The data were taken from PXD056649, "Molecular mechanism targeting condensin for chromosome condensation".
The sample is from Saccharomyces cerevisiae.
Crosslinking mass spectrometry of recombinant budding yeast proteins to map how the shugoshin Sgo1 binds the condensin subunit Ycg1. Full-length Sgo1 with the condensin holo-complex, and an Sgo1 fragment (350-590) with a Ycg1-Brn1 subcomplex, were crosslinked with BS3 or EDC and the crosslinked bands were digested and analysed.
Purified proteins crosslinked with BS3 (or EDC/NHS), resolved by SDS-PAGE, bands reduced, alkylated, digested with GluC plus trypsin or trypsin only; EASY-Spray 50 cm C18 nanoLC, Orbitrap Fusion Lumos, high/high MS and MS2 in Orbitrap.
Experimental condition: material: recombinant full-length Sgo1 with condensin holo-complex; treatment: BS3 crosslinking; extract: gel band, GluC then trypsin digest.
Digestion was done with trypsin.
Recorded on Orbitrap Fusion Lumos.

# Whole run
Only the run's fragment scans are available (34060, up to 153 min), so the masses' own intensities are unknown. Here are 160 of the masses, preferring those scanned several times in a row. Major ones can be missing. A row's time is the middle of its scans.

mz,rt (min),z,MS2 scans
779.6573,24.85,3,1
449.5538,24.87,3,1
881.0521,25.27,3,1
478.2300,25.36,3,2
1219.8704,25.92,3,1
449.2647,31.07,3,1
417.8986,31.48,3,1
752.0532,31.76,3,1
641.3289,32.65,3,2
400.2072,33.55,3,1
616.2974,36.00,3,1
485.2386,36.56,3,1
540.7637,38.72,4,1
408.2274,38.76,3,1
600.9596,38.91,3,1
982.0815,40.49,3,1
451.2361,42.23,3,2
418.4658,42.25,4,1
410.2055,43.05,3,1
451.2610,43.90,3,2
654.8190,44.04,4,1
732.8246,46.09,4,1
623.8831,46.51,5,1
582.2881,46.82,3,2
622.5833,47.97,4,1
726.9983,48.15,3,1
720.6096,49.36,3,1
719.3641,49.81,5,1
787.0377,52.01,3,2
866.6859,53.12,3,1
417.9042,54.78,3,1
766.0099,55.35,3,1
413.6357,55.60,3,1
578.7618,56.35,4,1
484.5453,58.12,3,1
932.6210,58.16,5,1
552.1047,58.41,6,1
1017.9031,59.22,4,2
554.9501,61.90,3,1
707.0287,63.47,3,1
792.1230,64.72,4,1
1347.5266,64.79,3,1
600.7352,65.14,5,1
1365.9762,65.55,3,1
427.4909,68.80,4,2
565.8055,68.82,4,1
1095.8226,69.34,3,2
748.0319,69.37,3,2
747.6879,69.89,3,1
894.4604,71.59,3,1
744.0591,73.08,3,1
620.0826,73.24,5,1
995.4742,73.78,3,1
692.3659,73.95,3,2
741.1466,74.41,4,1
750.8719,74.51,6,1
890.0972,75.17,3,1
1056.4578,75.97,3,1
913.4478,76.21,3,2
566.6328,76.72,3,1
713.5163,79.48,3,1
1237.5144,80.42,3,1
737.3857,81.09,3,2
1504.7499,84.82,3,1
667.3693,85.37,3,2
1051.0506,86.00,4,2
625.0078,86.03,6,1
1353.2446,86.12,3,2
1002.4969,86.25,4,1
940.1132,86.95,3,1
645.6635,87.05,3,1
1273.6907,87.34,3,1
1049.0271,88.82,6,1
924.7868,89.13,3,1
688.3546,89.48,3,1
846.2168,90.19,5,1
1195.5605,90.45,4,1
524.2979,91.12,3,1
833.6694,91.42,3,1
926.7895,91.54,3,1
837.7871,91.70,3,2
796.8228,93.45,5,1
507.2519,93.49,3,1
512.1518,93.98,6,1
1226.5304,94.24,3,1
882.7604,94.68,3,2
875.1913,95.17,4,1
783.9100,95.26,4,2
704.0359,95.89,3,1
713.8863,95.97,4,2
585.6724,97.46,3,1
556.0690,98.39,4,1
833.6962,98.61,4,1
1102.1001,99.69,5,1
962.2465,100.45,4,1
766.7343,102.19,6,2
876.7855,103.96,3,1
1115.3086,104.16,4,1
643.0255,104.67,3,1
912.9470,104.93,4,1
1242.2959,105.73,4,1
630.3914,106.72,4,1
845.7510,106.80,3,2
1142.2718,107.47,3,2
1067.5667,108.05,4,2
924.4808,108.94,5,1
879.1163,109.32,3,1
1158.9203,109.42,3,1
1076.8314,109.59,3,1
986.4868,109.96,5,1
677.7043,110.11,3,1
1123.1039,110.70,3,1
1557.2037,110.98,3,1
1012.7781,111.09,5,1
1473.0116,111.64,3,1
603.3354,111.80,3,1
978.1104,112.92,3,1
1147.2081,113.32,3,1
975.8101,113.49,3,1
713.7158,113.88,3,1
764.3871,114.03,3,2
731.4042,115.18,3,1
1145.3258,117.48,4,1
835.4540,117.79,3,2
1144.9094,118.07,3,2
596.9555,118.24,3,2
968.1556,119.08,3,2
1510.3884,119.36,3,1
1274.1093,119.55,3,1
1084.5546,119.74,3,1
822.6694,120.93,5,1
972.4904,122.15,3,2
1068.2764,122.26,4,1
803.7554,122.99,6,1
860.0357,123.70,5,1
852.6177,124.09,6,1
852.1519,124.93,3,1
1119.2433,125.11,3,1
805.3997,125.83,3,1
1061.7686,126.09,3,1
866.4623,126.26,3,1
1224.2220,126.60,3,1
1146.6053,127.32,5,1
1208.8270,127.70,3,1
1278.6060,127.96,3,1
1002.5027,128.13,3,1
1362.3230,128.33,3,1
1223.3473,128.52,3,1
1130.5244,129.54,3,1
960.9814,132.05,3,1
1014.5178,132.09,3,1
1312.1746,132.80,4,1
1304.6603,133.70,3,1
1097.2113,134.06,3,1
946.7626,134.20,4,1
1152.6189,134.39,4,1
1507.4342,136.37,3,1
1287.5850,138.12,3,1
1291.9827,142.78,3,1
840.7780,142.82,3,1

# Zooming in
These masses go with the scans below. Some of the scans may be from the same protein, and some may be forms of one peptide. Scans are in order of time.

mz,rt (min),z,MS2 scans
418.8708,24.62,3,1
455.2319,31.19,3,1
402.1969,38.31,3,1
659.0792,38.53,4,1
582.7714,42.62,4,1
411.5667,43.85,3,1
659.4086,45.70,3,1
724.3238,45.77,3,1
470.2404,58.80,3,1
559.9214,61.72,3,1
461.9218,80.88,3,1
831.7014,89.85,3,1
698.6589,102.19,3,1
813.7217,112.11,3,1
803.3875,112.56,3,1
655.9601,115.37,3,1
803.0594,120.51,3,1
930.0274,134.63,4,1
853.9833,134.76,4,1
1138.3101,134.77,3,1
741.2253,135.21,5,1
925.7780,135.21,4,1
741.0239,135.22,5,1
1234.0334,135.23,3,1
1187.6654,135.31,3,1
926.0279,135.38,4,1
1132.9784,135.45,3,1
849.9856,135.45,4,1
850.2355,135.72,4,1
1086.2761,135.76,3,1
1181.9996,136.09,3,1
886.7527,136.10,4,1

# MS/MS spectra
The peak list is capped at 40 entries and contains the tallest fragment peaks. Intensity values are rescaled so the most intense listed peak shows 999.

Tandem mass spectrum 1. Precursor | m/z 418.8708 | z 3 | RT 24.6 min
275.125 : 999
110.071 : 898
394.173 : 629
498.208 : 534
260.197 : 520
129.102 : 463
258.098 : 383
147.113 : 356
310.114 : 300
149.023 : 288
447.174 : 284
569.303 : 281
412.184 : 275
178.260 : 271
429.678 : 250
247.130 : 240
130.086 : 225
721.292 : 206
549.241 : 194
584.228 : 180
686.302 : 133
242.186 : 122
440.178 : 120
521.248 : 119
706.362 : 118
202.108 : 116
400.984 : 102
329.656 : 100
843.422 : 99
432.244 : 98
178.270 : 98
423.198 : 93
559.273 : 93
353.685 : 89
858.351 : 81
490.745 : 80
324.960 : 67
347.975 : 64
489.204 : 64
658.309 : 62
Proposed sequence: HHHHHHGDLK, probability 0.99
Source protein: Negative regulator of sporulation PMD1 (PMD1, P32634)
Explained peaks:
  147.113 y1
  260.197 y2
  432.244 y4
  569.303 y5
  706.362 y6
  353.685 y6++
  843.422 y7
  490.745 y8++
  559.273 y9++
  275.125 b2
  412.184 b3
  549.241 b4
  686.302 b5
  498.208 b8++
  129.102 y1-H2O
  130.086 y1-NH3
  242.186 y2-H2O
  394.173 b3-H2O
  489.204 b8-H2O++
  247.130 a2
  521.248 a4
  658.309 a5
  310.114 internal HGD
  423.198 internal HGDL
  447.174 internal HHGD
  110.071 imm. H

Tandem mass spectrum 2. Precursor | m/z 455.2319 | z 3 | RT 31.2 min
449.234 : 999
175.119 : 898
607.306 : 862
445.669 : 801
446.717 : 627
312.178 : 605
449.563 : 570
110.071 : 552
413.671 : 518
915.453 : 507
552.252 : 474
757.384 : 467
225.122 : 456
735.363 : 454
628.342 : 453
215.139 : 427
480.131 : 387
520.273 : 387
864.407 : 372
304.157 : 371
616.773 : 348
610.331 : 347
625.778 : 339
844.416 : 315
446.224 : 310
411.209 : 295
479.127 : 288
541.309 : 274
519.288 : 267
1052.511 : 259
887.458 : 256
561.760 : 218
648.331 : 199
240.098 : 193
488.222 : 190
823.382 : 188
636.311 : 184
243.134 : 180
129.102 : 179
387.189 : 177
Proposed sequence: RPSLSSESAHHR, probability 0.99
Source protein: Rho-type GTPase-activating protein 2 (RGA2, Q06407)
Explained peaks:
  175.119 y1
  312.178 y2
  449.234 y3
  225.122 y3++
  520.273 y4
  607.306 y5
  304.157 y5++
  823.382 y7
  541.309 b5
  628.342 b6
  757.384 b7
  844.416 b8
  915.453 b9
  1052.511 b10
  610.331 b6-H2O
  887.458 a9
  110.071 imm. H

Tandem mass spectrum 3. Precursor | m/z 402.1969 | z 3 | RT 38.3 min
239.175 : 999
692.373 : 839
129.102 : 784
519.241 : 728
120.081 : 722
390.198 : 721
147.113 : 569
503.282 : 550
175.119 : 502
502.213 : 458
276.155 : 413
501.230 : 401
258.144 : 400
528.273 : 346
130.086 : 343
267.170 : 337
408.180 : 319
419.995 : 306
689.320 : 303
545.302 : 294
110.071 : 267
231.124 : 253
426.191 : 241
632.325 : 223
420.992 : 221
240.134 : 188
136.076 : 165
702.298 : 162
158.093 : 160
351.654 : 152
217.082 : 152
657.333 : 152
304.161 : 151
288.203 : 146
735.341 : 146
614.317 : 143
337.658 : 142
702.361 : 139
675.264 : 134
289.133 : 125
Proposed sequence: C[Carbamidomethyl]KHFELGGEK, probability 0.99
Source protein: Large ribosomal subunit protein eL42A (RPL42A, P0CX27)
Explained peaks:
  147.113 y1
  276.155 y2
  390.198 y4
  503.282 y5
  632.325 y6
  289.133 b2
  426.191 b3
  702.298 b5
  351.654 b5++
  129.102 y1-H2O
  130.086 y1-NH3
  258.144 y2-H2O
  614.317 y6-H2O
  408.180 b3-H2O
  110.071 imm. H
  120.081 imm. F

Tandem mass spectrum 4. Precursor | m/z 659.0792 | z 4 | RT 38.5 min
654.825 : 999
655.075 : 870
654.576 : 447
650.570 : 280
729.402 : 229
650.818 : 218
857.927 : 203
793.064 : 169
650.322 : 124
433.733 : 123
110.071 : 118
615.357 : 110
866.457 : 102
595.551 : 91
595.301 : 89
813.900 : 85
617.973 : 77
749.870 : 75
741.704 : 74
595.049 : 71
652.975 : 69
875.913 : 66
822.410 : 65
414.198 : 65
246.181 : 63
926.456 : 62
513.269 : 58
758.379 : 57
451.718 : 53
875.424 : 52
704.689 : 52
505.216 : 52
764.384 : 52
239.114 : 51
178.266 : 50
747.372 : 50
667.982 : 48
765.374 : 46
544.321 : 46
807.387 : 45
Proposed sequence: no confident match

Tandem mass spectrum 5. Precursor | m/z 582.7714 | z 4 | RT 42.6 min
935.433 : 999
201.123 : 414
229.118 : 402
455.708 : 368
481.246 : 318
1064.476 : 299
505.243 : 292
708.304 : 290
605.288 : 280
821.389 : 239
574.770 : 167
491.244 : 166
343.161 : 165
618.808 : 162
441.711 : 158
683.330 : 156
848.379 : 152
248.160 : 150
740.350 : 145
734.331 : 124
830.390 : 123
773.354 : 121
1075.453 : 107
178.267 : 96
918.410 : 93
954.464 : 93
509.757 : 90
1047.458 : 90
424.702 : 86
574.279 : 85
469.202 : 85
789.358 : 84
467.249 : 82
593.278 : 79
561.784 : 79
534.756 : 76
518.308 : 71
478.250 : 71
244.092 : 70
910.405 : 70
Proposed sequence: RFNHSMHVLNENNENQDTK via the M+1 peak, probability 0.99
Source protein: Negative regulator of sporulation PMD1 (PMD1, P32634)
Explained peaks:
  248.160 y2
  491.244 y4
  605.288 y5
  734.331 y6
  848.379 y7
  773.354 b6
  910.405 b7
  455.708 b7++
  505.243 b8++
  561.784 b9++
  618.808 b10++
  683.330 b11++
  740.350 b12++

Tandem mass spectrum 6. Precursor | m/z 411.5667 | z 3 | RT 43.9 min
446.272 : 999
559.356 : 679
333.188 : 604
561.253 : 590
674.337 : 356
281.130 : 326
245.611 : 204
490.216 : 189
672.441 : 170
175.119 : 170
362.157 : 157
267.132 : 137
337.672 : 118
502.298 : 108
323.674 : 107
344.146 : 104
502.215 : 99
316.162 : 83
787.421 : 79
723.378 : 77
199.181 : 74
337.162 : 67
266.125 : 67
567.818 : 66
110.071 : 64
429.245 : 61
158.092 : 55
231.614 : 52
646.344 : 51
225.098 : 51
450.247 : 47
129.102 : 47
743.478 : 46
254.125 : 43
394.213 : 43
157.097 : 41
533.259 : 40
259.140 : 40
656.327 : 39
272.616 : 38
Proposed sequence: SHHQALLLGTR, probability 0.99
Source protein: Negative regulator of sporulation PMD1 (PMD1, P32634)
Explained peaks:
  175.119 y1
  333.188 y3
  446.272 y4
  559.356 y5
  672.441 y6
  743.478 y7
  225.098 b2
  362.157 b3
  490.216 b4
  245.611 b4++
  561.253 b5
  281.130 b5++
  674.337 b6
  337.672 b6++
  787.421 b7
  394.213 b7++
  158.092 y1-NH3
  259.140 y2-NH3
  316.162 y3-NH3
  429.245 y4-NH3
  344.146 b3-H2O
  272.616 b5-NH3++
  656.327 b6-H2O
  533.259 a5
  646.344 a6
  266.125 internal HQ
  337.162 internal HQA
  450.247 internal HQAL
  110.071 imm. H

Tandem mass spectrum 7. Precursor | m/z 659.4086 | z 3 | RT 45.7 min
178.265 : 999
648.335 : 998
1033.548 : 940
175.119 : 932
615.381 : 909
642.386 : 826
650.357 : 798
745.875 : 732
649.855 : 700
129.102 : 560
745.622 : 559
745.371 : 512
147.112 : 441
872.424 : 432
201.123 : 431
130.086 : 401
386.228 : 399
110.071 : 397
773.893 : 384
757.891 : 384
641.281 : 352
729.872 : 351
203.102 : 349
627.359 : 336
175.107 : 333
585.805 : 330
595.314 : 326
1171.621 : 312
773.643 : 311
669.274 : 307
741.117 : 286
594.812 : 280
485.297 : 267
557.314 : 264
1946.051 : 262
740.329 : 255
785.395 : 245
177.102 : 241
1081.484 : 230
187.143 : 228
Proposed sequence: unknown

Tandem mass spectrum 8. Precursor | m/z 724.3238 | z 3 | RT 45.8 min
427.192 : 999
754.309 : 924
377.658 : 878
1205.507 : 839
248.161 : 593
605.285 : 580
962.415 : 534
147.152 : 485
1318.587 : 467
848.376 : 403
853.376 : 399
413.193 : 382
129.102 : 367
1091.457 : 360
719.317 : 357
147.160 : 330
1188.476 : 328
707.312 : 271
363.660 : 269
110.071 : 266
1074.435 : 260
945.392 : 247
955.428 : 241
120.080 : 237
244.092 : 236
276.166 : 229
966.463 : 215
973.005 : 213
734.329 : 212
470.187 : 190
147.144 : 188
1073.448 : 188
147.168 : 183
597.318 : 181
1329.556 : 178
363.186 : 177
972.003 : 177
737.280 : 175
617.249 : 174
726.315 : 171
Proposed sequence: FNHSMHVLNENNENQDTK, probability 0.99
Source protein: Negative regulator of sporulation PMD1 (PMD1, P32634)
Explained peaks:
  248.161 y2
  363.186 y3
  605.285 y5
  734.329 y6
  848.376 y7
  962.415 y8
  1091.457 y9
  1205.507 y10
  1318.587 y11
  955.428 y16++
  617.249 b5
  754.309 b6
  377.658 b6++
  853.376 b7
  427.192 b7++
  966.463 b8
  719.317 b12++
  129.102 y1-H2O
  945.392 y8-NH3
  1073.448 y9-H2O
  1074.435 y9-NH3
  1188.476 y10-NH3
  737.280 b6-NH3
  726.315 a6
  244.092 internal NE
  110.071 imm. H
  120.080 imm. F

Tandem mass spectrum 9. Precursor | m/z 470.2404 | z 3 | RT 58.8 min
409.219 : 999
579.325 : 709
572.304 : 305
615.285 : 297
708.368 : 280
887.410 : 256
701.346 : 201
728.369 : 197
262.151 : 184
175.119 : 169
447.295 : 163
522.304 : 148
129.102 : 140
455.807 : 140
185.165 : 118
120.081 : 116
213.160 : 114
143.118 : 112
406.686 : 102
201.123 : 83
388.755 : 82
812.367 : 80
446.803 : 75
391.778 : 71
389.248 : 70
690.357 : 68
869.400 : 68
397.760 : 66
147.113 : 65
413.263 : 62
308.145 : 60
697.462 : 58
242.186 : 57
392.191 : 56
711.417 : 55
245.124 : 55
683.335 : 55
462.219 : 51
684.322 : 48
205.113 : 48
Proposed sequence: KLTNDEEGIFSR, probability 0.99
Source protein: Condensin complex subunit 3 (YCG1, Q06680)
Explained peaks:
  175.119 y1
  262.151 y2
  409.219 y3
  205.113 y3++
  522.304 y4
  579.325 y5
  708.368 y6
  242.186 b2
  572.304 b5
  701.346 b6
  887.410 b8
  245.124 y2-NH3
  392.191 y3-NH3
  690.357 y6-H2O
  683.335 b6-H2O
  684.322 b6-NH3
  869.400 b8-H2O
  120.081 imm. F

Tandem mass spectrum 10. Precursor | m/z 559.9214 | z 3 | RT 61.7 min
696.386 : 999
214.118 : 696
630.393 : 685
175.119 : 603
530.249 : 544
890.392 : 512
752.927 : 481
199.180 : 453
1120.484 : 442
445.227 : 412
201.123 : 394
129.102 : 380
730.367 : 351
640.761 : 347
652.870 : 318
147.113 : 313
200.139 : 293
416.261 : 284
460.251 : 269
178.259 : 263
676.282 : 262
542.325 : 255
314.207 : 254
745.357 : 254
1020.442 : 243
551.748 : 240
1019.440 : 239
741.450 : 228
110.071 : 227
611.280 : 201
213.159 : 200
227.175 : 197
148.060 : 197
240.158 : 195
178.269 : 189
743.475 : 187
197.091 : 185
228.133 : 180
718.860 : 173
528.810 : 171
Proposed sequence: VNIAC[Carbamidomethyl]TEC[Carbamidomethyl]SISMHR, probability 0.99
Source protein: Negative regulator of sporulation PMD1 (PMD1, P32634)
Explained peaks:
  175.119 y1
  530.249 y4
  730.367 y6
  890.392 y7
  1019.440 y8
  1120.484 y9
  640.761 y10++
  676.282 y11++
  214.118 b2
  197.091 b2-NH3
  110.071 imm. H
  1020.442 y8 13C

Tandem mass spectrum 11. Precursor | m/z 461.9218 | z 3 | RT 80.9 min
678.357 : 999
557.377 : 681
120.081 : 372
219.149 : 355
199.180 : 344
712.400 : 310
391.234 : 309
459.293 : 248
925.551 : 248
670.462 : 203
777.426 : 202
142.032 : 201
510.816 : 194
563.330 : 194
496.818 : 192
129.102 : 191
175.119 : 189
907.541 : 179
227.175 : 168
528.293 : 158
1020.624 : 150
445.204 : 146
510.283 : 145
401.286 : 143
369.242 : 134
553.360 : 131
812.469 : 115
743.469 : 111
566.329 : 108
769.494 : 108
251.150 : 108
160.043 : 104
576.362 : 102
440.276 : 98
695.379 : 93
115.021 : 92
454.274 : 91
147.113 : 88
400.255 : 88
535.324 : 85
Proposed sequence: no peptide assigned

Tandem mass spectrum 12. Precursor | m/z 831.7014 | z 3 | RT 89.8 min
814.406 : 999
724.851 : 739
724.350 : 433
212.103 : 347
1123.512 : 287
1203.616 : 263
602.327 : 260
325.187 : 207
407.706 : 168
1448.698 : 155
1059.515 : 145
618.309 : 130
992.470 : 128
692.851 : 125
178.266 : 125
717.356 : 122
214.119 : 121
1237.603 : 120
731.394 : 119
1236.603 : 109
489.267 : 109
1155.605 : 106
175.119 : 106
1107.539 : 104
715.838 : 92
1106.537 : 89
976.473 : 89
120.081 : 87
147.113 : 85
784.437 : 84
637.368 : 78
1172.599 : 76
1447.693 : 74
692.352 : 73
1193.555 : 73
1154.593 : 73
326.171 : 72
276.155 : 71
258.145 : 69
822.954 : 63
Proposed sequence: ETDPLDTSDQFTDDVPDSGPVSR, probability 0.60
Source protein: Negative regulator of sporulation PMD1 (PMD1, P32634), if the peptide is right
Explained peaks:
  175.119 y1
  602.327 y6
  717.356 y7
  814.406 y8
  407.706 y8++
  326.171 internal DPL
  120.081 imm. F

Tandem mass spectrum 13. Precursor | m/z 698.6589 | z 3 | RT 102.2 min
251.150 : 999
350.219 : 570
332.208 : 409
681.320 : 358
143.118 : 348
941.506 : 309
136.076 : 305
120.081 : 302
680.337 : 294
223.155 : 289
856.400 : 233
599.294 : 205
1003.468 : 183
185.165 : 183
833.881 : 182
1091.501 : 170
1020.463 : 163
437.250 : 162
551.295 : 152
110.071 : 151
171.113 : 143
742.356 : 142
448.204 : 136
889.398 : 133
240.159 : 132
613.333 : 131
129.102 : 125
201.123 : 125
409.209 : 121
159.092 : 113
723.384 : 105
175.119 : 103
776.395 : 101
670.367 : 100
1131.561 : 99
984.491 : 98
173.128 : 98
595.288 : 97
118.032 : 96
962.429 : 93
Proposed sequence: KAVEQGYEDAFNFWFDK, probability 0.99
Source protein: Condensin complex subunit 3 (YCG1, Q06680)
Explained peaks:
  409.209 y3
  595.288 y4
  742.356 y5
  856.400 y6
  1003.468 y7
  613.333 b6
  776.395 b7
  1020.463 b9
  1091.501 b10
  129.102 y1-H2O
  120.081 imm. F
  136.076 imm. Y
  159.092 imm. W

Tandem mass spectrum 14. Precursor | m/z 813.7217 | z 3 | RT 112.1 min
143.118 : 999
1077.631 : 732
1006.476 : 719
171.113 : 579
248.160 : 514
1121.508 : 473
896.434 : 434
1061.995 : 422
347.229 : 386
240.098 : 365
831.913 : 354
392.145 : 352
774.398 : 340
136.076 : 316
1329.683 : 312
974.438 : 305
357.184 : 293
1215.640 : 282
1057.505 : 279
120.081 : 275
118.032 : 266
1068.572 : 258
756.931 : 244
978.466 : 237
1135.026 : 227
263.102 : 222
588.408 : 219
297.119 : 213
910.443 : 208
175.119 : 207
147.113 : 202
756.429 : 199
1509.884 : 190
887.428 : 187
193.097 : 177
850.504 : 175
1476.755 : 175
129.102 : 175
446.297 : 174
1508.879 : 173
Proposed sequence: AVEQGYEDAFNFW[Dioxidation]FDKLVTK, probability 0.90
Source protein: Condensin complex subunit 3 (YCG1, Q06680)
Explained peaks:
  147.113 y1
  248.160 y2
  347.229 y3
  588.408 y5
  850.504 y7
  1068.572 y8
  1215.640 y9
  1329.683 y10
  1476.755 y11
  774.398 y12++
  831.913 y13++
  896.434 y14++
  1006.476 y16++
  1135.026 y18++
  171.113 b2
  129.102 y1-H2O
  887.428 y14-H2O++
  1061.995 y17-NH3++
  143.118 a2
  263.102 internal FD
  120.081 imm. F
  136.076 imm. Y

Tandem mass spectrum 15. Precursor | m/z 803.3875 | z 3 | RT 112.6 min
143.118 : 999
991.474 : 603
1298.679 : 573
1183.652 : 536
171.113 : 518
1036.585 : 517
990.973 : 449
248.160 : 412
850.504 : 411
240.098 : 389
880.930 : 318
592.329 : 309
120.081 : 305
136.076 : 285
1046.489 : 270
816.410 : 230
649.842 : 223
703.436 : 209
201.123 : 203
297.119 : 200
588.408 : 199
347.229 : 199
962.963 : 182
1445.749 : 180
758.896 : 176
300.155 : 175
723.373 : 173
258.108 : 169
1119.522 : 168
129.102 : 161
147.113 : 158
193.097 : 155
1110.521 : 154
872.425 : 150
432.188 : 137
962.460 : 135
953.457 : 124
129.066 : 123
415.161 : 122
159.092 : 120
Compared with scan 14, this peptide measures about 31.00 Da lighter. The peaks in common include scan 14's b2, y1, y2, y3, y5 and y7. Shifted by that mass, divided by the ion's charge: that scan's y10 to 1298.679, y11 to 1445.749, y12++ to 758.896, y13++ to 816.410, y14++ to 880.930.
Proposed sequence: AVEQGYEDAFN[Deamidated]FWFDKLVTK, probability 0.99
Source protein: Condensin complex subunit 3 (YCG1, Q06680)
Explained peaks:
  147.113 y1
  248.160 y2
  347.229 y3
  588.408 y5
  703.436 y6
  850.504 y7
  1036.585 y8
  1183.652 y9
  592.329 y9++
  1298.679 y10
  649.842 y10++
  1445.749 y11
  723.373 y11++
  758.896 y12++
  816.410 y13++
  880.930 y14++
  962.460 y15++
  990.973 y16++
  1119.522 y18++
  171.113 b2
  300.155 b3
  129.102 y1-H2O
  953.457 y15-H2O++
  1046.489 y17-NH3++
  1110.521 y18-H2O++
  143.118 a2
  201.123 internal VT
  240.098 internal EQ-H2O
  258.108 internal EQ
  120.081 imm. F
  136.076 imm. Y
  159.092 imm. W
  962.963 y15++ 13C
  991.474 y16++ 13C

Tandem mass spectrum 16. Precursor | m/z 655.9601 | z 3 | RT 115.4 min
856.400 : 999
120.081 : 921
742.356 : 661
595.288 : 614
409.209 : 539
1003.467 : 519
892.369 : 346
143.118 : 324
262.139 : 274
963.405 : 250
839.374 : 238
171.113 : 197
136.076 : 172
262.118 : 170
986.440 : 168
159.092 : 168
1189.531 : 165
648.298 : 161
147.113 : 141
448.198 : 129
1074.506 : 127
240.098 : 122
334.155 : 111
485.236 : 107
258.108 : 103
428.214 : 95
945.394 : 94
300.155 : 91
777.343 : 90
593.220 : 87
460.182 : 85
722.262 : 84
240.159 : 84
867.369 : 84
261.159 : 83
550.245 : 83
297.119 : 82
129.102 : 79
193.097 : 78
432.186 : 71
Compared with scan 13, the neutral mass is about 128.10 Da lighter. The peaks in common include scan 13's y3, y4, y5, y6 and y7. Moved by the same mass: that scan's b6 to 485.236 (b5 here), b7 to 648.298 (b6 here), b9 to 892.369 (b8 here), b10 to 963.405 (b9 here).
Proposed sequence: AVEQGYEDAFNFWFDK, probability 0.99
Source protein: Condensin complex subunit 3 (YCG1, Q06680)
Explained peaks:
  147.113 y1
  262.139 y2
  409.209 y3
  595.288 y4
  742.356 y5
  856.400 y6
  1003.467 y7
  1074.506 y8
  1189.531 y9
  171.113 b2
  300.155 b3
  428.214 b4
  485.236 b5
  648.298 b6
  777.343 b7
  892.369 b8
  963.405 b9
  129.102 y1-H2O
  839.374 y6-NH3
  986.440 y7-NH3
  945.394 b9-H2O
  143.118 a2
  240.098 internal EQ-H2O
  258.108 internal EQ
  262.118 internal FN
  334.155 internal FW
  448.198 internal NFW
  120.081 imm. F
  136.076 imm. Y
  159.092 imm. W

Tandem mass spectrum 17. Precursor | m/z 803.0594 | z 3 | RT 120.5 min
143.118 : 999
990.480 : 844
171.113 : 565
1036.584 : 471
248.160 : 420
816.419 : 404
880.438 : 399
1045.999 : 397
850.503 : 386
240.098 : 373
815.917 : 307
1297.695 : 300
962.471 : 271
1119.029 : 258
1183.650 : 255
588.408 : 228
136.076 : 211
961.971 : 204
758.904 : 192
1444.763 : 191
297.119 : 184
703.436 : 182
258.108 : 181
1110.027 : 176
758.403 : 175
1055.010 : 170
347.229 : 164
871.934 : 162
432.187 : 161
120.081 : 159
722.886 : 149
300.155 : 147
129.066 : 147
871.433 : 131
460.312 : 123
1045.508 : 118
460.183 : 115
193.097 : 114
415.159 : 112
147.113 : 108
Relative to scan 15, this peptide measures about 0.98 Da lighter. The peaks in common include that scan's y1, y2, y3, y5, y6, y7, y8 and y9. Shifted by that mass, divided by the ion's charge: that scan's y10 to 1297.695, y11 to 1444.763, y11++ to 722.886, y12++ to 758.403, y13++ to 815.917.
Proposed sequence: AVEQGYEDAFNFWFDKLVTK, probability 0.99
Source protein: Condensin complex subunit 3 (YCG1, Q06680)
Explained peaks:
  147.113 y1
  248.160 y2
  347.229 y3
  460.312 y4
  588.408 y5
  703.436 y6
  850.503 y7
  1036.584 y8
  1183.650 y9
  1297.695 y10
  1444.763 y11
  722.886 y11++
  758.403 y12++
  815.917 y13++
  880.438 y14++
  961.971 y15++
  990.480 y16++
  1119.029 y18++
  171.113 b2
  300.155 b3
  871.433 y14-H2O++
  1045.508 y17-H2O++
  1045.999 y17-NH3++
  1110.027 y18-H2O++
  143.118 a2
  240.098 internal EQ-H2O
  258.108 internal EQ
  120.081 imm. F
  136.076 imm. Y
  758.904 y12++ 13C
  816.419 y13++ 13C
  871.934 y14-H2O++ 13C
  962.471 y15++ 13C

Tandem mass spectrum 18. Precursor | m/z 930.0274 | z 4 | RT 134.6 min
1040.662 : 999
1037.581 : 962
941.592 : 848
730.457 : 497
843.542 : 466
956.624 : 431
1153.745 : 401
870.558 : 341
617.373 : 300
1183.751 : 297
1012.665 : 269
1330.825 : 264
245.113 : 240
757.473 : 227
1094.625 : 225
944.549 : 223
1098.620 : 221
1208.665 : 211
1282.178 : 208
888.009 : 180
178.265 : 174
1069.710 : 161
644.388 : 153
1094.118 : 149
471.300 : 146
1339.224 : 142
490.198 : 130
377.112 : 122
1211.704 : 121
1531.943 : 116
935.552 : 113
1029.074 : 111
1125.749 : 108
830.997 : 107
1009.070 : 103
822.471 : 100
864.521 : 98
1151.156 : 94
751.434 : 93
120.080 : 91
Proposed sequence: FRVLQLLAVIM[Oxidation]DNIGEIDESLFNLLILSLNKR via the M+1 peak, probability 0.99
Source protein: Condensin complex subunit 3 (YCG1, Q06680)
Explained peaks:
  617.373 y5
  730.457 y6
  843.542 y7
  956.624 y8
  1069.710 y9
  1183.751 y10
  1330.825 y11
  888.009 y15++
  944.549 y16++
  1009.070 y17++
  1037.581 y18++
  1094.118 y19++
  1151.156 y20++
  1208.665 y21++
  1282.178 y22++
  644.388 b5
  757.473 b6
  870.558 b7
  941.592 b8
  471.300 b8++
  1040.662 b9
  1153.745 b10
  935.552 y16-H2O++
  1012.665 a9
  1125.749 a10
  377.112 internal M[Oxidation]DN
  490.198 internal IM[Oxidation]DN
  120.080 imm. F
  1094.625 y19++ 13C

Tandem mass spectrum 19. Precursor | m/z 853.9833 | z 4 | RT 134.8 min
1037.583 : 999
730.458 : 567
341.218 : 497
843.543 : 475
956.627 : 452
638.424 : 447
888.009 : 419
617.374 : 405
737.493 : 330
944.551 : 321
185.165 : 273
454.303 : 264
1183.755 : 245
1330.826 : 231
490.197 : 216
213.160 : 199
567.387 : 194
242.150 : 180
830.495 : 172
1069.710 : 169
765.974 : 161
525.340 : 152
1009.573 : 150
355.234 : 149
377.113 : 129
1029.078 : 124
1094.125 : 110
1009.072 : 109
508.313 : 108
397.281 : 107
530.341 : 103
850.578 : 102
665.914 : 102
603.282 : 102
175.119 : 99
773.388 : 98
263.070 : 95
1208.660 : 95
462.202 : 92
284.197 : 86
Proposed sequence: VLQLLAVIM[Oxidation]DNIGEIDESLFNLLILSLNKR, probability 0.99
Source protein: Condensin complex subunit 3 (YCG1, Q06680)
Explained peaks:
  175.119 y1
  530.341 y4
  617.374 y5
  730.458 y6
  843.543 y7
  956.627 y8
  1069.710 y9
  1183.755 y10
  1330.826 y11
  665.914 y11++
  765.974 y13++
  830.495 y14++
  888.009 y15++
  944.551 y16++
  1009.072 y17++
  1037.583 y18++
  1094.125 y19++
  1208.660 y21++
  213.160 b2
  341.218 b3
  454.303 b4
  567.387 b5
  638.424 b6
  737.493 b7
  850.578 b8
  1029.078 y18-NH3++
  185.165 a2
  242.150 internal LQ
  263.070 internal M[Oxidation]D
  284.197 internal LAV
  355.234 internal LQL
  377.113 internal M[Oxidation]DN
  397.281 internal LLAV
  490.197 internal IM[Oxidation]DN
  1009.573 y17++ 13C

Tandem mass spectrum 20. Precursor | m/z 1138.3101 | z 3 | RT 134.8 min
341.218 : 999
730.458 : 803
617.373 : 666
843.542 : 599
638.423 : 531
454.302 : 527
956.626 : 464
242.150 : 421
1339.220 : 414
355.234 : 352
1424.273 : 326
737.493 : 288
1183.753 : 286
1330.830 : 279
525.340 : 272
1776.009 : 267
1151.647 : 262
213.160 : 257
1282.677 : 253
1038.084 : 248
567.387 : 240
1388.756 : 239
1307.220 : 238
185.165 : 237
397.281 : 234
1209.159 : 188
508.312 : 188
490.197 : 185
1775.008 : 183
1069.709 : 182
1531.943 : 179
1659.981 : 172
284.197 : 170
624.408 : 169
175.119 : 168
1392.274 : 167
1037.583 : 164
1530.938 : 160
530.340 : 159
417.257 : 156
Same neutral mass as scan 19, at another charge and at about the same time. The peaks in common include that scan's y5, y6, y7, y8, y9, y10, y11 and y18++.
Proposed sequence: VLQLLAVIM[Oxidation]DNIGEIDESLFNLLILSLNKR, probability 0.99
Source protein: Condensin complex subunit 3 (YCG1, Q06680)
Explained peaks:
  175.119 y1
  417.257 y3
  530.340 y4
  617.373 y5
  730.458 y6
  843.542 y7
  956.626 y8
  1069.709 y9
  1183.753 y10
  1330.830 y11
  1530.938 y13
  1659.981 y14
  1775.008 y15
  1037.583 y18++
  213.160 b2
  341.218 b3
  454.302 b4
  567.387 b5
  638.423 b6
  737.493 b7
  185.165 a2
  242.150 internal LQ
  284.197 internal LAV
  355.234 internal LQL
  397.281 internal LLAV
  490.197 internal IM[Oxidation]DN
  1038.084 y18++ 13C
  1531.943 y13 13C
  1776.009 y15 13C

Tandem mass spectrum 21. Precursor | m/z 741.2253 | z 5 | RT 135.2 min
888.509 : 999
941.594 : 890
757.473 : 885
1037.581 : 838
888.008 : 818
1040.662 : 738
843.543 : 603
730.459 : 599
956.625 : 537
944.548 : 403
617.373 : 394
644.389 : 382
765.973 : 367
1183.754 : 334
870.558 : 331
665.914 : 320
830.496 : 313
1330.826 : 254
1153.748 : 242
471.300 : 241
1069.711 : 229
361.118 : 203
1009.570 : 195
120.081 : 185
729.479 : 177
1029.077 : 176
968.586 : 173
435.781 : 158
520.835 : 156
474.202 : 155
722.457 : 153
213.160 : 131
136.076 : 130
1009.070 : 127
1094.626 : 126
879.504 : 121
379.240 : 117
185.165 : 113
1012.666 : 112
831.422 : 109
Proposed sequence: FRVLQLLAVIMDNIGEIDESLFNLLILSLNKR via the M+2 peak, probability 0.98
Source protein: Condensin complex subunit 3 (YCG1, Q06680)
Explained peaks:
  617.373 y5
  730.459 y6
  843.543 y7
  956.625 y8
  1069.711 y9
  1183.754 y10
  1330.826 y11
  665.914 y11++
  722.457 y12++
  765.973 y13++
  830.496 y14++
  888.008 y15++
  944.548 y16++
  1009.070 y17++
  1037.581 y18++
  644.389 b5
  757.473 b6
  379.240 b6++
  870.558 b7
  435.781 b7++
  941.594 b8
  471.300 b8++
  1040.662 b9
  520.835 b9++
  1153.748 b10
  1029.077 y18-NH3++
  729.479 a6
  1012.666 a9
  185.165 internal VL-CO
  213.160 internal VL
  361.118 internal MDN
  474.202 internal IMDN
  120.081 imm. F
  888.509 y15++ 13C
  1009.570 y17++ 13C

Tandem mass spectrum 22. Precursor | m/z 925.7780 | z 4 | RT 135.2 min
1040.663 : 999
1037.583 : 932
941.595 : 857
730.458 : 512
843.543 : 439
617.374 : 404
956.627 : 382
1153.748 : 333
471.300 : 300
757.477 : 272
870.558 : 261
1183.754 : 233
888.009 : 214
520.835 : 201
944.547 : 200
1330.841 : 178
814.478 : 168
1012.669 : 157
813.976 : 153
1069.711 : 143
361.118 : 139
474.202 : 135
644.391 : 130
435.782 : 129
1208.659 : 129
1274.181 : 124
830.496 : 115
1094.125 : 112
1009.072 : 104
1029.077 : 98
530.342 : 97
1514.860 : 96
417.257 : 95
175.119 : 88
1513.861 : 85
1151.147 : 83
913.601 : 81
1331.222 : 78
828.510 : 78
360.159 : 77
Against scan 20, the neutral mass is about 287.17 Da heavier. Shared peaks include scan 20's y4, y5, y6, y7, y8, y9, y10 and y18++.
Proposed sequence: FRVLQLLAVIMDNIGEIDESLFNLLILSLNKR, probability 0.99
Source protein: Condensin complex subunit 3 (YCG1, Q06680)
Explained peaks:
  175.119 y1
  417.257 y3
  530.342 y4
  617.374 y5
  730.458 y6
  843.543 y7
  956.627 y8
  1069.711 y9
  1183.754 y10
  830.496 y14++
  888.009 y15++
  944.547 y16++
  1009.072 y17++
  1037.583 y18++
  1094.125 y19++
  1151.147 y20++
  1208.659 y21++
  1274.181 y22++
  644.391 b5
  757.477 b6
  870.558 b7
  435.782 b7++
  941.595 b8
  471.300 b8++
  1040.663 b9
  520.835 b9++
  1153.748 b10
  1513.861 b13
  813.976 b14++
  1029.077 y18-NH3++
  913.601 a8
  1012.669 a9
  360.159 internal IMD
  361.118 internal MDN
  474.202 internal IMDN
  814.478 b14++ 13C
  1514.860 b13 13C

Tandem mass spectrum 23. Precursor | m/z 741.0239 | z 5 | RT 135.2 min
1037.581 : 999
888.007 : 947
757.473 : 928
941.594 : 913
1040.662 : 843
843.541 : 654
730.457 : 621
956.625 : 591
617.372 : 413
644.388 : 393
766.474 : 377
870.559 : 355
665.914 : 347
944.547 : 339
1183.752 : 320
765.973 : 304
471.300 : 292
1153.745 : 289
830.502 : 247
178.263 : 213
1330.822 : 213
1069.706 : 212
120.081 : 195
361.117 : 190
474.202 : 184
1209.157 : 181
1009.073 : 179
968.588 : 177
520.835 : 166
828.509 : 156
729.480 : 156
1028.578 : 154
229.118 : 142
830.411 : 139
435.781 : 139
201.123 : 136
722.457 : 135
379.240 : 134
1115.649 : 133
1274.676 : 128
Proposed sequence: FRVLQLLAVIMDNIGEIDESLFNLLILSLNKR via the M+1 peak, probability 0.90; FRVLQLLAVIMDN[Deamidated]IGEIDESLFNLLILSLNKR, probability 0.05
The extra dalton could be deamidation or an isotope peak.
Source protein: Condensin complex subunit 3 (YCG1, Q06680)
Explained peaks for the leading candidate:
  617.372 y5
  730.457 y6
  843.541 y7
  956.625 y8
  1069.706 y9
  1183.752 y10
  1330.822 y11
  665.914 y11++
  722.457 y12++
  765.973 y13++
  830.502 y14++
  888.007 y15++
  944.547 y16++
  1009.073 y17++
  1037.581 y18++
  644.388 b5
  757.473 b6
  379.240 b6++
  870.559 b7
  435.781 b7++
  941.594 b8
  471.300 b8++
  1040.662 b9
  520.835 b9++
  1153.745 b10
  1028.578 y18-H2O++
  729.480 a6
  201.123 internal SL
  229.118 internal ID
  361.117 internal MDN
  474.202 internal IMDN
  120.081 imm. F
  766.474 y13++ 13C

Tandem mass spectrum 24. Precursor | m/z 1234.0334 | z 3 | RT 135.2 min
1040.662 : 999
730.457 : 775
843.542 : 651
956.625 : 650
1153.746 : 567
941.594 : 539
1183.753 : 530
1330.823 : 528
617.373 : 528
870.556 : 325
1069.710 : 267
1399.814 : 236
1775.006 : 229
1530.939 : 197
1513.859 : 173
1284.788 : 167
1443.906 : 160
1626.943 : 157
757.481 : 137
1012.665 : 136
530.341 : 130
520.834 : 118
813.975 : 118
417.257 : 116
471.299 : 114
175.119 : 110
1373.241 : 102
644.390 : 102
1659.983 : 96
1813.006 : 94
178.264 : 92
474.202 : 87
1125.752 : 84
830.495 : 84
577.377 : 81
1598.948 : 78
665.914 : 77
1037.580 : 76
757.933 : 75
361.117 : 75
The same neutral mass as scan 22, at another charge and at about the same time. Recurring here: scan 22's y5, y6, y7, y8, y9, y10, y14++ and y18++.
Proposed sequence: FRVLQLLAVIMDNIGEIDESLFNLLILSLNKR, probability 0.99
Source protein: Condensin complex subunit 3 (YCG1, Q06680)
Explained peaks:
  175.119 y1
  417.257 y3
  530.341 y4
  617.373 y5
  730.457 y6
  843.542 y7
  956.625 y8
  1069.710 y9
  1183.753 y10
  1330.823 y11
  665.914 y11++
  1443.906 y12
  1530.939 y13
  1659.983 y14
  830.495 y14++
  1775.006 y15
  1037.580 y18++
  644.390 b5
  870.556 b7
  941.594 b8
  471.299 b8++
  1040.662 b9
  520.834 b9++
  1153.746 b10
  577.377 b10++
  1284.788 b11
  1399.814 b12
  1513.859 b13
  1626.943 b14
  813.975 b14++
  1813.006 b16
  1012.665 a9
  1125.752 a10
  1598.948 a14
  361.117 internal MDN
  474.202 internal IMDN

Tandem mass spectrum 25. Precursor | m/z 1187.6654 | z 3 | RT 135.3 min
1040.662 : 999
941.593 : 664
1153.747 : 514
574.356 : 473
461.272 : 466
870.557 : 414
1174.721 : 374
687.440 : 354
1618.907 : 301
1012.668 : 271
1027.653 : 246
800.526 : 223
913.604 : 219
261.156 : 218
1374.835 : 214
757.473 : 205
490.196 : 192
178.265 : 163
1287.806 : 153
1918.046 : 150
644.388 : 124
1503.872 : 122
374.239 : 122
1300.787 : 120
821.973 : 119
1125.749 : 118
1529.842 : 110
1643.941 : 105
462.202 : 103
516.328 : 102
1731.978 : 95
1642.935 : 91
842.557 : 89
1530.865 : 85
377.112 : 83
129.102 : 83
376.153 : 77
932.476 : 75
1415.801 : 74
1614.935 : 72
Proposed sequence: FRVLQLLAVIM[Oxidation]DNIGEIDESLFNLLILSLNK via the M+1 peak, probability 0.99
Source protein: Condensin complex subunit 3 (YCG1, Q06680)
Explained peaks:
  261.156 y2
  374.239 y3
  461.272 y4
  574.356 y5
  687.440 y6
  800.526 y7
  913.604 y8
  1027.653 y9
  1174.721 y10
  1287.806 y11
  1374.835 y12
  1503.872 y13
  1618.907 y14
  1731.978 y15
  1918.046 y17
  516.328 b4
  644.388 b5
  757.473 b6
  870.557 b7
  941.593 b8
  1040.662 b9
  1153.747 b10
  1300.787 b11
  1415.801 b12
  1529.842 b13
  1642.935 b14
  821.973 b14++
  129.102 y1-H2O
  842.557 a7
  1012.668 a9
  1125.749 a10
  1614.935 a14
  376.153 internal IM[Oxidation]D
  377.112 internal M[Oxidation]DN
  490.196 internal IM[Oxidation]DN
  1643.941 b14 13C

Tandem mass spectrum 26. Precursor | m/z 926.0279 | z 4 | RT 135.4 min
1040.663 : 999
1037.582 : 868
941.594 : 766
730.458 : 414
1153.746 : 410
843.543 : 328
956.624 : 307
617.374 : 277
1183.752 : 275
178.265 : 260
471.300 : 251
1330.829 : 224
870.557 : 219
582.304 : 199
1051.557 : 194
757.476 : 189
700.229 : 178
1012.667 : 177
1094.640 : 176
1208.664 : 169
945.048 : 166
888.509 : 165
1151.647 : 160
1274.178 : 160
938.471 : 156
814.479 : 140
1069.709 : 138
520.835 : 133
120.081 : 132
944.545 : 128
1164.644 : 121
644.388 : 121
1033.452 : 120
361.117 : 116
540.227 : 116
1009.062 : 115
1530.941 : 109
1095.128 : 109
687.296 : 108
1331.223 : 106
Proposed sequence: FRVLQLLAVIMDNIGEIDESLFNLLILSLNKR via the M+1 peak, probability 0.99
Source protein: Condensin complex subunit 3 (YCG1, Q06680)
Explained peaks:
  617.374 y5
  730.458 y6
  843.543 y7
  956.624 y8
  1069.709 y9
  1183.752 y10
  1330.829 y11
  1530.941 y13
  944.545 y16++
  1009.062 y17++
  1037.582 y18++
  1208.664 y21++
  1274.178 y22++
  644.388 b5
  757.476 b6
  870.557 b7
  941.594 b8
  471.300 b8++
  1040.663 b9
  520.835 b9++
  1153.746 b10
  1012.667 a9
  361.117 internal MDN
  120.081 imm. F
  945.048 y16++ 13C

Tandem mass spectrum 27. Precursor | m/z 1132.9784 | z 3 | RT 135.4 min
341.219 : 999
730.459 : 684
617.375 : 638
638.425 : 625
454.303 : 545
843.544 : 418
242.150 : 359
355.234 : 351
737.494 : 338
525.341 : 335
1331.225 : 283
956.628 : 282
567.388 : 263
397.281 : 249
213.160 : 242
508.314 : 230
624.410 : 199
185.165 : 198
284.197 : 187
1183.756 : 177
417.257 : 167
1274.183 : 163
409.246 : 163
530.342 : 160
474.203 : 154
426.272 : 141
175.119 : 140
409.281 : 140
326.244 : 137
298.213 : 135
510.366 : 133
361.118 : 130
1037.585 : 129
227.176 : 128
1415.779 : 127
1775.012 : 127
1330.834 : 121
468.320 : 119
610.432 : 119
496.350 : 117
Compared with scan 19, this peptide measures about 15.99 Da lighter. The peaks in common include scan 19's y4, y5, y6, y7, y8, y10, y11 and y18++.
Proposed sequence: VLQLLAVIMDNIGEIDESLFNLLILSLNKR, probability 0.99
Source protein: Condensin complex subunit 3 (YCG1, Q06680)
Explained peaks:
  175.119 y1
  417.257 y3
  530.342 y4
  617.375 y5
  730.459 y6
  843.544 y7
  956.628 y8
  1183.756 y10
  1330.834 y11
  1775.012 y15
  1037.585 y18++
  1274.183 y22++
  1415.779 y25++
  213.160 b2
  341.219 b3
  454.303 b4
  567.388 b5
  638.425 b6
  737.494 b7
  185.165 a2
  610.432 a6
  227.176 internal LL
  242.150 internal LQ
  284.197 internal LAV
  298.213 internal LLA
  355.234 internal LQL
  361.118 internal MDN
  397.281 internal LLAV
  426.272 internal QLLA
  468.320 internal LQLL
  474.203 internal IMDN

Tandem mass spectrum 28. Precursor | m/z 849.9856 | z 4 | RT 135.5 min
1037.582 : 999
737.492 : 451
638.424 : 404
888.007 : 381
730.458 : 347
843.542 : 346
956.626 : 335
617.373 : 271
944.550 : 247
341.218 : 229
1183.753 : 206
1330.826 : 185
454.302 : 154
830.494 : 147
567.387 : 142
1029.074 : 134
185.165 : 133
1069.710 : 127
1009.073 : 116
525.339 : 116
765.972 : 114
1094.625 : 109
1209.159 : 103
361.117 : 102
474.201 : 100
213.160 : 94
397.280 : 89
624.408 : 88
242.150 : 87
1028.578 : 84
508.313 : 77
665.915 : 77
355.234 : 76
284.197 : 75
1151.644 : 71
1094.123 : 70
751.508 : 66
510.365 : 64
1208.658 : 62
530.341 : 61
Same neutral mass as scan 27, in a different charge state and at about the same time. Recurring here: scan 27's y4, y5, y6, y7, y8, y10, y11 and y18++.
Proposed sequence: VLQLLAVIMDNIGEIDESLFNLLILSLNKR, probability 0.99
Source protein: Condensin complex subunit 3 (YCG1, Q06680)
Explained peaks:
  530.341 y4
  617.373 y5
  730.458 y6
  843.542 y7
  956.626 y8
  1069.710 y9
  1183.753 y10
  1330.826 y11
  665.915 y11++
  765.972 y13++
  830.494 y14++
  888.007 y15++
  944.550 y16++
  1009.073 y17++
  1037.582 y18++
  1094.123 y19++
  1208.658 y21++
  213.160 b2
  341.218 b3
  454.302 b4
  567.387 b5
  638.424 b6
  737.492 b7
  1028.578 y18-H2O++
  1029.074 y18-NH3++
  185.165 a2
  242.150 internal LQ
  284.197 internal LAV
  355.234 internal LQL
  361.117 internal MDN
  397.280 internal LLAV
  474.201 internal IMDN
  1094.625 y19++ 13C
  1209.159 y21++ 13C

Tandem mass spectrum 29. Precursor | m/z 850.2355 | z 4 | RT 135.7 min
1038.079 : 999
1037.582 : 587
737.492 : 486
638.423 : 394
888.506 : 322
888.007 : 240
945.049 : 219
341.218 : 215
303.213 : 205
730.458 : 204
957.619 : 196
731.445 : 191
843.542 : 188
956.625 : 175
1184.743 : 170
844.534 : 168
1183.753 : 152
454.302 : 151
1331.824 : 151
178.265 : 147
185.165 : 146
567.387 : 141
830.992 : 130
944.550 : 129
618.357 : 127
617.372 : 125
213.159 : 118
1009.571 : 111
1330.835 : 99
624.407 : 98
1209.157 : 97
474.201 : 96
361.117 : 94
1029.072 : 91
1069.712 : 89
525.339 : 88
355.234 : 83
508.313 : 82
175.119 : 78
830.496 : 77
Proposed sequence: VLQLLAVIMDNIGEIDESLFNLLILSLNKR via the M+1 peak, probability 0.95
Source protein: Condensin complex subunit 3 (YCG1, Q06680)
Explained peaks:
  175.119 y1
  303.213 y2
  617.372 y5
  730.458 y6
  843.542 y7
  956.625 y8
  1069.712 y9
  1183.753 y10
  830.496 y14++
  888.007 y15++
  944.550 y16++
  1037.582 y18++
  213.159 b2
  341.218 b3
  454.302 b4
  567.387 b5
  638.423 b6
  737.492 b7
  1029.072 y18-NH3++
  185.165 a2
  355.234 internal LQL
  361.117 internal MDN
  474.201 internal IMDN
  830.992 y14++ 13C
  888.506 y15++ 13C
  945.049 y16++ 13C
  1038.079 y18++ 13C

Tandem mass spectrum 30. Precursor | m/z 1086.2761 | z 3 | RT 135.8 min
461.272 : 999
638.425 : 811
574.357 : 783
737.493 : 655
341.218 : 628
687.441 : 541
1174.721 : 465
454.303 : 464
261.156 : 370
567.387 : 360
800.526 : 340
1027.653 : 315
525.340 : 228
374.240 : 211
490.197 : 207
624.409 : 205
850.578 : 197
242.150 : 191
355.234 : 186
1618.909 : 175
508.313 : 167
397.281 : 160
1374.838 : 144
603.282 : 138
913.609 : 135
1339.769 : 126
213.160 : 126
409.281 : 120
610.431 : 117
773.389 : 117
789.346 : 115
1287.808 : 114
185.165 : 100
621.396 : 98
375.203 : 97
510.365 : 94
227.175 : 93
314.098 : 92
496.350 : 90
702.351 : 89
Relative to scan 19, the neutral mass is about 156.10 Da lighter. Shared peaks include scan 19's b2, b3, b4, b5, b6, b7 and b8. Shifted by that mass: that scan's y4 to 374.240 (y3 here), y5 to 461.272 (y4 here), y6 to 574.357 (y5 here), y7 to 687.441 (y6 here), y8 to 800.526 (y7 here).
Proposed sequence: VLQLLAVIM[Oxidation]DNIGEIDESLFNLLILSLNK, probability 0.99
Source protein: Condensin complex subunit 3 (YCG1, Q06680)
Explained peaks:
  261.156 y2
  374.240 y3
  461.272 y4
  574.357 y5
  687.441 y6
  800.526 y7
  913.609 y8
  1027.653 y9
  1174.721 y10
  1287.808 y11
  1374.838 y12
  1618.909 y14
  213.160 b2
  341.218 b3
  454.303 b4
  567.387 b5
  638.425 b6
  737.493 b7
  850.578 b8
  1339.769 b12
  621.396 b6-NH3
  185.165 a2
  610.431 a6
  227.175 internal LL
  242.150 internal LQ
  355.234 internal LQL
  375.203 internal LFN
  397.281 internal LLAV
  490.197 internal IM[Oxidation]DN

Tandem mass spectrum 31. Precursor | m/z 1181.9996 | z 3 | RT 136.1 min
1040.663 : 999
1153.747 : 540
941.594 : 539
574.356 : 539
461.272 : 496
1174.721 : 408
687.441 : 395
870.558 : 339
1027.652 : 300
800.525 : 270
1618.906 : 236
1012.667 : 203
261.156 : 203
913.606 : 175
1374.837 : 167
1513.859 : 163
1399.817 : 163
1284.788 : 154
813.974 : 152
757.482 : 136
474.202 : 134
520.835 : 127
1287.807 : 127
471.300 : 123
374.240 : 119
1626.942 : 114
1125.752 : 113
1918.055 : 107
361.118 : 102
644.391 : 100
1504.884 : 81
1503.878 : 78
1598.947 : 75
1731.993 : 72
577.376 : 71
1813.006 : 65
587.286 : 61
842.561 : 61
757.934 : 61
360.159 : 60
Compared with scan 24, the neutral mass is about 156.10 Da lighter. Recurring here: scan 24's b10, b10++, b11, b12, b13, b14, b14++ and b16. Moved by the same mass: scan 24's y3 to 261.156 (y2 here), y4 to 374.240 (y3 here), y5 to 461.272 (y4 here), y6 to 574.356 (y5 here), y7 to 687.441 (y6 here).
Proposed sequence: FRVLQLLAVIMDNIGEIDESLFNLLILSLNK, probability 0.99
Source protein: Condensin complex subunit 3 (YCG1, Q06680)
Explained peaks:
  261.156 y2
  374.240 y3
  461.272 y4
  574.356 y5
  687.441 y6
  800.525 y7
  913.606 y8
  1027.652 y9
  1174.721 y10
  1287.807 y11
  1374.837 y12
  1503.878 y13
  1618.906 y14
  1731.993 y15
  1918.055 y17
  644.391 b5
  870.558 b7
  941.594 b8
  471.300 b8++
  1040.663 b9
  520.835 b9++
  1153.747 b10
  577.376 b10++
  1284.788 b11
  1399.817 b12
  1513.859 b13
  1626.942 b14
  813.974 b14++
  1813.006 b16
  842.561 a7
  1012.667 a9
  1125.752 a10
  1598.947 a14
  360.159 internal IMD
  361.118 internal MDN
  474.202 internal IMDN
  1504.884 y13 13C

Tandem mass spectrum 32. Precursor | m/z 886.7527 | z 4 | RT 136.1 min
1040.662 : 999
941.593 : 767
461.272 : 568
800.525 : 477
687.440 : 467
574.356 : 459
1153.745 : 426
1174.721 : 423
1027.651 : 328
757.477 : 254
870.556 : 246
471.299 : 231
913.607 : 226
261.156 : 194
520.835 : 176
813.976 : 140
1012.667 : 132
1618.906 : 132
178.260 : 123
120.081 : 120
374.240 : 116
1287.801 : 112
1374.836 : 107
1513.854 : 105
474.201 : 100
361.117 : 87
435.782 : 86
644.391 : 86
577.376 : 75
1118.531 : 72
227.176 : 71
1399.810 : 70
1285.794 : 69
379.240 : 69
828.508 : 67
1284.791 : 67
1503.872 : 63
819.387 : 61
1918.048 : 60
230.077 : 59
The same neutral mass as scan 31, in a different charge state and at about the same time. Shared peaks include scan 31's y8, y9, y10, y11, y12, y13, y14 and y17.
Proposed sequence: FRVLQLLAVIMDNIGEIDESLFNLLILSLNK, probability 0.99
Source protein: Condensin complex subunit 3 (YCG1, Q06680)
Explained peaks:
  261.156 y2
  374.240 y3
  461.272 y4
  574.356 y5
  687.440 y6
  800.525 y7
  913.607 y8
  1027.651 y9
  1174.721 y10
  1287.801 y11
  1374.836 y12
  1503.872 y13
  1618.906 y14
  1918.048 y17
  644.391 b5
  757.477 b6
  379.240 b6++
  870.556 b7
  435.782 b7++
  941.593 b8
  471.299 b8++
  1040.662 b9
  520.835 b9++
  1153.745 b10
  577.376 b10++
  1284.791 b11
  1399.810 b12
  1513.854 b13
  813.976 b14++
  1012.667 a9
  227.176 internal LL
  230.077 internal DN
  361.117 internal MDN
  474.201 internal IMDN
  120.081 imm. F
  1285.794 b11 13C

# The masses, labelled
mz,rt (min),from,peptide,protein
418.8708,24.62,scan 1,HHHHHHGDLK,PMD1
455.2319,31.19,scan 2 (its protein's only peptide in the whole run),RPSLSSESAHHR,RGA2 (rests on one peptide)
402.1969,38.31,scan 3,C[Carbamidomethyl]KHFELGGEK,RPL42A
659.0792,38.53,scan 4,not assigned,-
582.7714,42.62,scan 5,RFNHSMHVLNENNENQDTK via the M+1 peak,PMD1
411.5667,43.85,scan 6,SHHQALLLGTR,PMD1
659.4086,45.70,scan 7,not assigned,-
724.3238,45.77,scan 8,FNHSMHVLNENNENQDTK,PMD1
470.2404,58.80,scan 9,KLTNDEEGIFSR,YCG1
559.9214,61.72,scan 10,VNIAC[Carbamidomethyl]TEC[Carbamidomethyl]SISMHR,PMD1
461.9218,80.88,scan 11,not assigned,-
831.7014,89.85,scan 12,ETDPLDTSDQFTDDVPDSGPVSR (uncertain),"PMD1, if the peptide is right"
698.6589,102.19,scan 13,KAVEQGYEDAFNFWFDK,YCG1
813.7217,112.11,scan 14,AVEQGYEDAFNFW[Dioxidation]FDKLVTK,YCG1
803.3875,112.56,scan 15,AVEQGYEDAFN[Deamidated]FWFDKLVTK,YCG1
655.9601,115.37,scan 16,AVEQGYEDAFNFWFDK,YCG1
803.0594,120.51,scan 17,AVEQGYEDAFNFWFDKLVTK,YCG1
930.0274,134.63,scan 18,FRVLQLLAVIM[Oxidation]DNIGEIDESLFNLLILSLNKR via the M+1 peak,YCG1
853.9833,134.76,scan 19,VLQLLAVIM[Oxidation]DNIGEIDESLFNLLILSLNKR,YCG1
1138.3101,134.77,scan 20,VLQLLAVIM[Oxidation]DNIGEIDESLFNLLILSLNKR,YCG1
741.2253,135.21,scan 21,FRVLQLLAVIMDNIGEIDESLFNLLILSLNKR via the M+2 peak,YCG1
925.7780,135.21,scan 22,FRVLQLLAVIMDNIGEIDESLFNLLILSLNKR,YCG1
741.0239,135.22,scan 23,FRVLQLLAVIMDNIGEIDESLFNLLILSLNKR via the M+1 peak,YCG1
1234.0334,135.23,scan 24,FRVLQLLAVIMDNIGEIDESLFNLLILSLNKR,YCG1
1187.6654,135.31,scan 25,FRVLQLLAVIM[Oxidation]DNIGEIDESLFNLLILSLNK via the M+1 peak,YCG1
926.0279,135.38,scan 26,FRVLQLLAVIMDNIGEIDESLFNLLILSLNKR via the M+1 peak,YCG1
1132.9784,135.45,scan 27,VLQLLAVIMDNIGEIDESLFNLLILSLNKR,YCG1
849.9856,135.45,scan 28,VLQLLAVIMDNIGEIDESLFNLLILSLNKR,YCG1
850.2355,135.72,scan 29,VLQLLAVIMDNIGEIDESLFNLLILSLNKR via the M+1 peak,YCG1
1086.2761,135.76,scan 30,VLQLLAVIM[Oxidation]DNIGEIDESLFNLLILSLNK,YCG1
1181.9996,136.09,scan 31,FRVLQLLAVIMDNIGEIDESLFNLLILSLNK,YCG1
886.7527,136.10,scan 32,FRVLQLLAVIMDNIGEIDESLFNLLILSLNK,YCG1

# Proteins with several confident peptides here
- Scans 1, 5, 6, 8 and 10: 5 peptides of Negative regulator of sporulation PMD1 (PMD1, P32634). These scans cover residues 188-206, 319-328, 422-435 and 444-454 of its 1753 residues. Scan 12 may belong here too.
- Scans 9, 13, 14, 15, 16, 17, 18, 19, 20, 21, 22, 23, 24, 25, 26, 27, 28, 29, 30, 31 and 32: 8 peptides of Condensin complex subunit 3 (YCG1, Q06680). These scans cover residues 44-64, 102-113 and 135-166 of its 1035 residues.